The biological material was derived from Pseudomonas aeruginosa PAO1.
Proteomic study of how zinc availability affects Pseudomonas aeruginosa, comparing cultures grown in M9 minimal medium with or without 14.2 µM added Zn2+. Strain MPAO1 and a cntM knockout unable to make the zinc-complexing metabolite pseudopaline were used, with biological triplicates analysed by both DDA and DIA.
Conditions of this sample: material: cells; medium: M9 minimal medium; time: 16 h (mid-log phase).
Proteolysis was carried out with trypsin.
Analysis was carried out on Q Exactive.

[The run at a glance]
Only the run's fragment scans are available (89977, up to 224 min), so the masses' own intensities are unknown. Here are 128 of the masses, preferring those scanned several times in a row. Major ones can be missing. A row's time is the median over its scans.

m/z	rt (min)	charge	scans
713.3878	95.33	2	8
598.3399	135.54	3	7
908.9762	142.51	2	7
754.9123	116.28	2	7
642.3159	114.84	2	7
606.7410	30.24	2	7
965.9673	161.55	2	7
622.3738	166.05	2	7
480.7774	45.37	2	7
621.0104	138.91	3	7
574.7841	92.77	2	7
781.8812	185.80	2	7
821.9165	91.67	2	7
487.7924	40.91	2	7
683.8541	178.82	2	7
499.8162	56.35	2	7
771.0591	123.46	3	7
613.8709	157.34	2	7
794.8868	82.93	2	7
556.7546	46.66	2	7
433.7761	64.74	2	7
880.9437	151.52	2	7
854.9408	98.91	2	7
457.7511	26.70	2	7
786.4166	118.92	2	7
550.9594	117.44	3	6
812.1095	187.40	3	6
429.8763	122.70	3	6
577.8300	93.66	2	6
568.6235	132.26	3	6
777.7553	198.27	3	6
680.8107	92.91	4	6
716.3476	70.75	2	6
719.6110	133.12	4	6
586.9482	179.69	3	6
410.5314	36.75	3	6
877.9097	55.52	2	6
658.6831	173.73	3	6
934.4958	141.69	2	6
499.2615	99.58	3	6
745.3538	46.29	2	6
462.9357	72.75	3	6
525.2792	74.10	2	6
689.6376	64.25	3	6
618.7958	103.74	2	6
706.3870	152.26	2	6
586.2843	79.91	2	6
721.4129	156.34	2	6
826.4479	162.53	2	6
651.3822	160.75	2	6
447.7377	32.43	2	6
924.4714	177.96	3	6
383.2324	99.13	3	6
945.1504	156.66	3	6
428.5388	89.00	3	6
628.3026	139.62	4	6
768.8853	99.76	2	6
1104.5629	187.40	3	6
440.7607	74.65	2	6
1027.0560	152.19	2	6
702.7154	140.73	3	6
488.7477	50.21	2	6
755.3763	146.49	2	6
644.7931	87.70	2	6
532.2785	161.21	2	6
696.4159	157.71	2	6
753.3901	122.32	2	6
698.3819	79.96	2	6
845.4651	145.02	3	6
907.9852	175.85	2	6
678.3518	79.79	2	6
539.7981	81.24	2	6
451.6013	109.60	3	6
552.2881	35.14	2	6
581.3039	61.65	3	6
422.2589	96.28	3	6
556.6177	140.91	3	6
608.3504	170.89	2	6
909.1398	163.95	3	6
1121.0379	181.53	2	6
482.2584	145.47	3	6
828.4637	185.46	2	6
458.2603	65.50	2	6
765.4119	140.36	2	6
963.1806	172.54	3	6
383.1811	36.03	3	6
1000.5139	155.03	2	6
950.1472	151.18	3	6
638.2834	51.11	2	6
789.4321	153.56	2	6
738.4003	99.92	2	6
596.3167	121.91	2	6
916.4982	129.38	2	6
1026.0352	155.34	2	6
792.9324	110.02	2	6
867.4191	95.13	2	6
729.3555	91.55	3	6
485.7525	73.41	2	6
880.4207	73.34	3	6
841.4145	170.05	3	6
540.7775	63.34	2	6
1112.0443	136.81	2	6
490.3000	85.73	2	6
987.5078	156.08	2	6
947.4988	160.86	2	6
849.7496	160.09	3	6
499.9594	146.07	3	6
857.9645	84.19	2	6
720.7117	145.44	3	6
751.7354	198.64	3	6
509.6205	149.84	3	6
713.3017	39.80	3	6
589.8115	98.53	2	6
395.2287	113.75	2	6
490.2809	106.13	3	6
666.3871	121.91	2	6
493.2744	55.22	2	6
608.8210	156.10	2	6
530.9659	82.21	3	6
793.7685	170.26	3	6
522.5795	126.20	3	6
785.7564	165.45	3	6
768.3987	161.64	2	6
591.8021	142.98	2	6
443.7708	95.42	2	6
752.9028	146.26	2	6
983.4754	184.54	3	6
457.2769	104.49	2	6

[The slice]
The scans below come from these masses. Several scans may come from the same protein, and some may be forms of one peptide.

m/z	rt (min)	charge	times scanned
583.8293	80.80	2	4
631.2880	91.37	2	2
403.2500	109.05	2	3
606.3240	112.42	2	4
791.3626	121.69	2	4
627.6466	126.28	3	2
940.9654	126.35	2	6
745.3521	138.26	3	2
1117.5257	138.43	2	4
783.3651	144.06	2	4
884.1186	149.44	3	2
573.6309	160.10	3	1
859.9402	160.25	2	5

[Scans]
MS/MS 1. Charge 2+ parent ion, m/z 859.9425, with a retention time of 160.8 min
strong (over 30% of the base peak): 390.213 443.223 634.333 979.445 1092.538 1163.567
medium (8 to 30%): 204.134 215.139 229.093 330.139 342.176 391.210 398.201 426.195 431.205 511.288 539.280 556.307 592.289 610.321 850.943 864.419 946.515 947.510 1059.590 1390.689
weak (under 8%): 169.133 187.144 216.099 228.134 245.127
Likeliest peptide: LTNNLAIDTEPFWGK, probability 99%
Source protein: Tol-Pal system protein TolB (tolB, P50601)
Peak assignments:
mz,ion
187.144,a2
204.134,y2
215.139,b2
216.099,internal-TN
228.134,internal-NL
229.093,internal-NN
245.127,internal-PF
330.139,internal-TNN
342.176,internal-NNL
390.213,y3
426.195,b4-17
431.205,internal-PFW
443.223,b4
539.280,b5-17
556.307,b5
610.321,b6-17
634.333,y5
850.943,precursor-18^2
864.419,y7
979.445,y8
1092.538,y9
1163.567,y10
1390.689,y12

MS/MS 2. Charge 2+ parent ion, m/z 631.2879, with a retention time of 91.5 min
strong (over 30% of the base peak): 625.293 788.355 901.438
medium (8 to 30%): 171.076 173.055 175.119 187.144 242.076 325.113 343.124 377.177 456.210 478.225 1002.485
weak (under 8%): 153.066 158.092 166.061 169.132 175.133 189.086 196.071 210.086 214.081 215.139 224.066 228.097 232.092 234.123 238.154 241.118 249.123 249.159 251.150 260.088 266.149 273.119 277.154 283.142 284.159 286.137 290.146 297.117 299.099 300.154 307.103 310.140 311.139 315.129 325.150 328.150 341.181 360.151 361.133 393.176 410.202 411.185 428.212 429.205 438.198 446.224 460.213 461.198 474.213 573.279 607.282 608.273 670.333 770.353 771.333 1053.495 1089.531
Likeliest peptide: DGSTLYFTSDR, probability 99%
Source protein: Tol-Pal system protein TolB (tolB, P50601)
Peak assignments:
mz,ion
158.092,y1-17
171.076,internal-ST-18
173.055,b2
175.119,y1
187.144,internal-TL-28
189.086,internal-ST
215.139,internal-TL
232.092,a3
242.076,b3-18
249.123,internal-FT
249.159,internal-LY-28
260.088,b3
273.119,y2-17
277.154,internal-LY
283.142,internal-YF-28
290.146,y2
311.139,internal-YF
343.124,b4-18
360.151,y3-17
361.133,b4
377.177,y3
456.210,b5-18
460.213,y4-18
461.198,y4-17
478.225,y4
607.282,y5-18
625.293,y5
771.333,y6-17
788.355,y6
901.438,y7
1002.485,y8

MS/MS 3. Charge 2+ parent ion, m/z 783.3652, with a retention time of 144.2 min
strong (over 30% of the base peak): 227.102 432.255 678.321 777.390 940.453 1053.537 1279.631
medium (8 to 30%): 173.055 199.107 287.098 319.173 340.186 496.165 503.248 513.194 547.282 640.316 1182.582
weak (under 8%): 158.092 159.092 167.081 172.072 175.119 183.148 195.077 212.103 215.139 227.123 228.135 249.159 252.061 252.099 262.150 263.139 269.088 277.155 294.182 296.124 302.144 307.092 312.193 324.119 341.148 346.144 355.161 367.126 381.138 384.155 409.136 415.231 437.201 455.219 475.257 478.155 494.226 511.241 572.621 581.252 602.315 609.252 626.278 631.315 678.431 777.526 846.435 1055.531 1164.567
Likeliest peptide: DGNPEIYVMDLGSR, probability 99%
Source protein: Tol-Pal system protein TolB (tolB, P50601)
Peak assignments:
mz,ion
158.092,y1-17
172.072,internal-GN
173.055,b2
175.119,y1
199.107,internal-PE-28
212.103,internal-NP
227.102,internal-PE
249.159,internal-IY-28
262.150,y2
263.139,internal-YV
269.088,b3-18
277.155,internal-IY
287.098,b3
302.144,y3-17
319.173,y3
340.186,internal-PEI
346.144,internal-VMD
367.126,b4-17
384.155,b4
415.231,y4-17
432.255,y4
496.165,b5-17
503.248,internal-PEIY
513.194,b5
547.282,y5
602.315,internal-PEIYV
609.252,b6-17
626.278,b6
631.315,y11-18^2
640.316,y11^2
678.321,y6
777.390,y7
940.453,y8
1053.537,y9
1164.567,y10-18
1182.582,y10
1279.631,y11

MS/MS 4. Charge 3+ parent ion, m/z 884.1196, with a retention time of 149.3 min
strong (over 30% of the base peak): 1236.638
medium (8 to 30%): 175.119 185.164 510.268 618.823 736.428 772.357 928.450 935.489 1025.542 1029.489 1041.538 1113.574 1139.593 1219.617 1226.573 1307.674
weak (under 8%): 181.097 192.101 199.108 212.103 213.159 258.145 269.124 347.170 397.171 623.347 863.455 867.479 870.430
Likeliest peptide: VLSNTTLDDSPTVAPNGTMLIYATR, probability 90%
Source protein: Tol-Pal system protein TolB (tolB, P50601)
Peak assignments:
mz,ion
175.119,y1
181.097,internal-PT-18
185.164,a2
199.108,internal-PT
212.103,internal-PN
213.159,b2
269.124,internal-PNG
510.268,y4
618.823,y11^2
623.347,y5
736.428,y6
867.479,y7
1025.542,y9
1029.489,b10-17
1139.593,y10
1219.617,y23^2
1226.573,b12-18
1236.638,y11
1307.674,y12

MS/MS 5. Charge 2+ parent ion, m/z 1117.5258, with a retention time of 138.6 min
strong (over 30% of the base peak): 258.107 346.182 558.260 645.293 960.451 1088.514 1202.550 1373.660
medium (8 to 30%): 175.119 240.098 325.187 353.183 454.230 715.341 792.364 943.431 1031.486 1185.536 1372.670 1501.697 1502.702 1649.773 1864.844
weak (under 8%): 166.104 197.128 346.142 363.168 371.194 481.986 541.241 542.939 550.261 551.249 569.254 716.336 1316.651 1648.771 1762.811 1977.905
Likeliest peptide: EQITNFEGLNGAPAFSPDGNR, probability 99%
Source protein: Tol-Pal system protein TolB (tolB, P50601)
Peak assignments:
mz,ion
175.119,y1
240.098,b2-18
258.107,b2
346.182,y3
353.183,b3-18
363.168,internal-TNF
371.194,b3
454.230,b4-18
541.241,y5-17
558.260,y5
569.254,b5-17
645.293,y6
715.341,b6-18
792.364,y7
943.431,y9-17
960.451,y9
1031.486,y10
1088.514,y11
1202.550,y12
1372.670,y14
1501.697,y15
1502.702,y15+i
1648.771,y16
1762.811,y17

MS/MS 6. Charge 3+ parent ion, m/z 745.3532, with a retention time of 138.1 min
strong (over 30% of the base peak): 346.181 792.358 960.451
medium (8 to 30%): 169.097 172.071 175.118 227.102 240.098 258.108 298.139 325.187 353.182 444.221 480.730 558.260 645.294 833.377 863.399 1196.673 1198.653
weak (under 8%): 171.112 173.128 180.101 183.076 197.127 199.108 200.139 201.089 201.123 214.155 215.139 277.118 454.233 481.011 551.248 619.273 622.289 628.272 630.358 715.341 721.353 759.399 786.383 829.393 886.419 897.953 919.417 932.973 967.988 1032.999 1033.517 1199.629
Same neutral mass as scan 5, in a different charge state and at about the same time. The peaks in common include that scan's b2, y1, y3, y5, y6, y7 and y9.
Likeliest peptide: EQITNFEGLNGAPAFSPDGNR, probability 90%
Source protein: Tol-Pal system protein TolB (tolB, P50601)
Peak assignments:
mz,ion
169.097,internal-AP
171.112,internal-GL
172.071,internal-NG
175.118,y1
197.127,internal-IT-18
215.139,internal-IT
240.098,b2-18
258.108,b2
277.118,internal-FE
346.181,y3
353.182,b3-18
454.233,b4-18
480.730,y9^2
558.260,y5
628.272,y6-17
645.294,y6
715.341,b6-18
792.358,y7
863.399,y8
919.417,b8
960.451,y9

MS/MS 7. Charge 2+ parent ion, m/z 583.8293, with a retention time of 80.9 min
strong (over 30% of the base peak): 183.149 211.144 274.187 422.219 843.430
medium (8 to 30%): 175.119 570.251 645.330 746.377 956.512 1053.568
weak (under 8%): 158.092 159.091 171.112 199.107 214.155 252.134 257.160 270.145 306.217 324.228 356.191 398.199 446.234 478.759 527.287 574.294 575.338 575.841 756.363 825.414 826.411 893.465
Likeliest peptide: IPLPTAQGDVR, probability 99%
Source protein: Tol-Pal system protein TolB (tolB, P50601)
Peak assignments:
mz,ion
158.092,y1-17
171.112,internal-PT-28
175.119,y1
183.149,a2
199.107,internal-PT
211.144,b2
252.134,internal-PTA-18
257.160,y2-17
270.145,internal-PTA
274.187,y2
306.217,b3-18
324.228,b3
422.219,y8^2
446.234,y4
478.759,y9^2
527.287,y10^2
570.251,internal-PTAQGD
574.294,y5
645.330,y6
746.377,y7
825.414,y8-18
826.411,y8-17
843.430,y8
893.465,b9
956.512,y9
1053.568,y10

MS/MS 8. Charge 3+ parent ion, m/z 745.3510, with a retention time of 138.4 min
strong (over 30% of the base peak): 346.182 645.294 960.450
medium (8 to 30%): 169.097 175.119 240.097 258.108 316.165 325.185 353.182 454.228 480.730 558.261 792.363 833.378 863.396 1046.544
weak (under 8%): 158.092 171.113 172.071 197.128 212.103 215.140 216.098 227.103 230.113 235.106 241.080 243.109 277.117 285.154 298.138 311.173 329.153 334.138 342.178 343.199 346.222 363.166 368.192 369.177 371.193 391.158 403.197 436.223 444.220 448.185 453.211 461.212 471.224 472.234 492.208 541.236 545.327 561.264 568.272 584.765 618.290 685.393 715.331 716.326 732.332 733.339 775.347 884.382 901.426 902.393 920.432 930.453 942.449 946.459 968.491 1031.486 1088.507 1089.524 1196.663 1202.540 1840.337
Same neutral mass as scan 5, at another charge and at about the same time. The peaks in common include that scan's y3, y5, y6, y7, y9, y10, y11 and y12.
Likeliest peptide: EQITNFEGLNGAPAFSPDGNR, probability 99%
Source protein: Tol-Pal system protein TolB (tolB, P50601)
Peak assignments:
mz,ion
158.092,y1-17
169.097,internal-AP
171.113,internal-GL
172.071,internal-NG
175.119,y1
197.128,internal-IT-18
215.140,internal-IT
216.098,internal-TN
230.113,a2
235.106,internal-FS
240.097,b2-18
241.080,b2-17
243.109,internal-NGA
258.108,b2
277.117,internal-FE
285.154,internal-GLN
316.165,internal-PAF
329.153,y3-17
334.138,internal-FEG
342.178,internal-GLNG
343.199,a3
346.182,y3
353.182,b3-18
363.166,internal-TNF
371.193,b3
391.158,internal-NFE
403.197,internal-PAFS
454.228,b4-18
461.212,y4
472.234,b4
480.730,y9^2
492.208,internal-TNFE
541.236,y5-17
558.261,y5
568.272,b5-18
645.294,y6
715.331,b6-18
716.326,b6-17
792.363,y7
863.396,y8
902.393,b8-17
942.449,y9-18
960.450,y9
1031.486,y10
1088.507,y11
1202.540,y12

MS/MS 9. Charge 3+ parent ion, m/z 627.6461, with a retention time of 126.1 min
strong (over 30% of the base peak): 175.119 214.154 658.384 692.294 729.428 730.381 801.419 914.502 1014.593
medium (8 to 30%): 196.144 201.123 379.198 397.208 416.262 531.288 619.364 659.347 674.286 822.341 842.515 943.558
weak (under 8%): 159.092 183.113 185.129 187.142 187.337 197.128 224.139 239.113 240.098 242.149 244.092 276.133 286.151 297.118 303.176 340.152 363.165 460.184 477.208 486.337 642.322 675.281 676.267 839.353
Likeliest peptide: QQGYTNFQIAAQDLQR, probability 99%
Source protein: Tol-Pal system protein TolB (tolB, P50601)
Peak assignments:
mz,ion
175.119,y1
185.129,internal-IA
239.113,b2-18
240.098,b2-17
244.092,internal-QD
276.133,internal-FQ
286.151,a3
297.118,b3-17
303.176,y2
363.165,internal-TNF
416.262,y3
460.184,b4-17
477.208,b4
531.288,y4
642.322,y5-17
659.347,y5
674.286,b6-18
692.294,b6
730.381,y6
801.419,y7
822.341,b7-17
914.502,y8
Likely also present: QIATLAGDVVLR (2+, m/z 628.37): b2 242.149, y4 486.337, y6 658.384, y9 943.558, y10 1014.593

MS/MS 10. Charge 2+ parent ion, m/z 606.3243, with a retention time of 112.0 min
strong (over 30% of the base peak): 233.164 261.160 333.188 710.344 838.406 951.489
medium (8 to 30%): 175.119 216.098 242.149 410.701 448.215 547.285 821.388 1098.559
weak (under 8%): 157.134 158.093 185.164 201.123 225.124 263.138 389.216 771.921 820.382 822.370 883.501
Likeliest peptide: IFIQYVDTGR, probability 99%
Source protein: Tol-Pal system protein TolB (tolB, P50601)
Peak assignments:
mz,ion
158.093,y1-17
175.119,y1
233.164,a2
242.149,internal-IQ
261.160,b2
263.138,internal-YV
333.188,y3
389.216,internal-FIQ
410.701,y7-18^2
448.215,y4
547.285,y5
710.344,y6
838.406,y7
951.489,y8
1098.559,y9

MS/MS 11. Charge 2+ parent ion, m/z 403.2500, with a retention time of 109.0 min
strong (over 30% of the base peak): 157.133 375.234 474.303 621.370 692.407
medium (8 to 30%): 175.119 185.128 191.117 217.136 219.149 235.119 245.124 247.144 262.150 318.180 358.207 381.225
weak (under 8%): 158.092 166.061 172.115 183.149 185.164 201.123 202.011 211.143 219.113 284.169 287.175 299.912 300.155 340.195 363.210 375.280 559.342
Likeliest peptide: LAFVLSR, probability 99%
Source protein: Tol-Pal system protein TolB (tolB, P50601)
Peak assignments:
mz,ion
157.133,a2
158.092,y1-17
175.119,y1
185.128,b2
191.117,internal-AF-28
201.123,internal-LS
219.113,internal-AF
219.149,internal-FV-28
245.124,y2-17
247.144,internal-FV
262.150,y2
318.180,internal-AFV
358.207,y3-17
375.234,y3
474.303,y4
621.370,y5
692.407,y6

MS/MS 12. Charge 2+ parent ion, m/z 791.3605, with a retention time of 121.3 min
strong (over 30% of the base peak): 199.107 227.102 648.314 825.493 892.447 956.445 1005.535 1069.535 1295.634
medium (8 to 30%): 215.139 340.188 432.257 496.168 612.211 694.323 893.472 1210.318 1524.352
Relative to scan 3, this peptide measures about 15.99 Da heavier. The peaks in common include that scan's y4. Moved by the same mass, divided by the ion's charge: scan 3's y6 to 694.323, y8 to 956.445, y9 to 1069.535, y11 to 1295.634, y11^2 to 648.314.
Likeliest peptide: DGNPEIYVM(ox)DLGSR, probability 90%
Source protein: Tol-Pal system protein TolB (tolB, P50601)
Peak assignments:
mz,ion
340.188,internal-PEI
432.257,y4
496.168,b5-17
648.314,y11^2
694.323,y6
892.447,y8-64
956.445,y8
1005.535,y9-64
1069.535,y9
1295.634,y11

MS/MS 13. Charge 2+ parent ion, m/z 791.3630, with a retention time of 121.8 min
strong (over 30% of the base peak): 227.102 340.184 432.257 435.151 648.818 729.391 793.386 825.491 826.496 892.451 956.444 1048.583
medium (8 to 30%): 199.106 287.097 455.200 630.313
Compared with scan 3, the neutral mass is about 16.00 Da heavier. Shared peaks include that scan's b3 and y4. Shifted by that mass: scan 3's y7 to 793.386, y8 to 956.444.
Likeliest peptide: DGNPEIYVM(ox)DLGSR, probability 90%
Source protein: Tol-Pal system protein TolB (tolB, P50601)
Peak assignments:
mz,ion
287.097,b3
340.184,internal-PEI
432.257,y4
729.391,y7-64
793.386,y7
892.451,y8-64
956.444,y8

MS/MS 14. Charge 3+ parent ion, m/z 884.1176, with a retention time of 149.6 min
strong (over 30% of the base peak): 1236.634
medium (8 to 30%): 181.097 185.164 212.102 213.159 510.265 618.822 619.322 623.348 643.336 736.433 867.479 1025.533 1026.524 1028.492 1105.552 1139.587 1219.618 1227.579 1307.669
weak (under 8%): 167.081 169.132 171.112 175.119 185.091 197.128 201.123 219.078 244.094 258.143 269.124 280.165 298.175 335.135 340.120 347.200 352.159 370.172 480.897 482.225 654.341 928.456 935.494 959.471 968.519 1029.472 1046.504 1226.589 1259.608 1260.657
The same precursor as scan 4 and at about the same time. The peaks in common include scan 4's y5, y6, y7, y9, y10, y11, y11^2 and y12.
Likeliest peptide: VLSNTTLDDSPTVAPNGTMLIYATR, probability 99%
Source protein: Tol-Pal system protein TolB (tolB, P50601)
Peak assignments:
mz,ion
167.081,internal-SP-18
171.112,internal-VA
175.119,y1
185.091,internal-SP
185.164,a2
201.123,internal-LS
212.102,internal-PN
213.159,b2
269.124,internal-PNG
280.165,internal-PTV-18
298.175,internal-PTV
347.200,y3
370.172,internal-PNGT
510.265,y4
618.822,y11^2
619.322,y11^2+i
623.348,y5
654.341,y12^2
736.433,y6
867.479,y7
959.471,b9
968.519,y8
1025.533,y9
1028.492,b10-18
1029.472,b10-17
1046.504,b10
1139.587,y10
1226.589,b12-18
1227.579,b12-17
1236.634,y11
1307.669,y12

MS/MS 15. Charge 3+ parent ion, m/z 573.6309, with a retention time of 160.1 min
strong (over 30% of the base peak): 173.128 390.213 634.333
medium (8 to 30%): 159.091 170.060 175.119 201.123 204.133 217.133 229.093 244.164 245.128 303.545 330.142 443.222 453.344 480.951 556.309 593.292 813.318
The same neutral mass as scan 1, in a different charge state. Shared peaks include that scan's b4, b5, y2, y3 and y5.
Likeliest peptide: LTNNLAIDTEPFWGK, probability 90%
Source protein: Tol-Pal system protein TolB (tolB, P50601)
Peak assignments:
mz,ion
159.091,immonium W
204.133,y2
217.133,internal-PF-28
229.093,internal-NN
245.128,internal-PF
330.142,internal-TNN
390.213,y3
443.222,b4
556.309,b5
634.333,y5

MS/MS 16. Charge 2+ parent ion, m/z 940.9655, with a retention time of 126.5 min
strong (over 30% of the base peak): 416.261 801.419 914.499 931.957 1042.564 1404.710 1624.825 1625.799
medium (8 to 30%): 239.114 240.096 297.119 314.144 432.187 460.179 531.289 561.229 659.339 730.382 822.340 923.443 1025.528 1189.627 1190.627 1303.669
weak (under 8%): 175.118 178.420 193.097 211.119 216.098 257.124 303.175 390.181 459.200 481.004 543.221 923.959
Same neutral mass as scan 9, in a different charge state and at about the same time. The peaks in common include scan 9's y1, y2, y3, y4, y5, y6, y7 and y8.
Likeliest peptide: QQGYTNFQIAAQDLQR, probability 99%
Source protein: Tol-Pal system protein TolB (tolB, P50601)
Peak assignments:
mz,ion
175.118,y1
216.098,internal-TN
239.114,b2-18
240.096,b2-17
257.124,b2
297.119,b3-17
303.175,y2
314.144,b3
416.261,y3
459.200,b4-18
460.179,b4-17
531.289,y4
561.229,b5-17
659.339,y5
730.382,y6
801.419,y7
822.340,b7-17
914.499,y8
931.957,precursor-18^2
1025.528,y9-17
1042.564,y9
1189.627,y10
1190.627,y10+i
1303.669,y11
1404.710,y12

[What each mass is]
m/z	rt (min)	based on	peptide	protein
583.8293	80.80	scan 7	IPLPTAQGDVR	tolB
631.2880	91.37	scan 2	DGSTLYFTSDR	tolB
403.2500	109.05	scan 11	LAFVLSR	tolB
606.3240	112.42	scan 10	IFIQYVDTGR	tolB
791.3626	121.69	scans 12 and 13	DGNPEIYVM(ox)DLGSR	tolB
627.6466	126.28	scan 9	QQGYTNFQIAAQDLQR	tolB
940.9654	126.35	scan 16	QQGYTNFQIAAQDLQR	tolB
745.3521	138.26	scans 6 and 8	EQITNFEGLNGAPAFSPDGNR	tolB
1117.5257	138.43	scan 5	EQITNFEGLNGAPAFSPDGNR	tolB
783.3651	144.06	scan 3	DGNPEIYVMDLGSR	tolB
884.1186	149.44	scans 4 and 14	VLSNTTLDDSPTVAPNGTMLIYATR	tolB
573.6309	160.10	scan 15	LTNNLAIDTEPFWGK	tolB
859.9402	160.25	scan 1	LTNNLAIDTEPFWGK	tolB

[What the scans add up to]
- Scans 1, 2, 3, 4, 5, 6, 7, 8, 9, 10, 11, 12, 13, 14, 15 and 16: 9 peptides of Tol-Pal system protein TolB (tolB, P50601). These scans cover residues 225-234, 236-277, 282-307, 351-366, 371-395 and 413-423 of its 432 residues.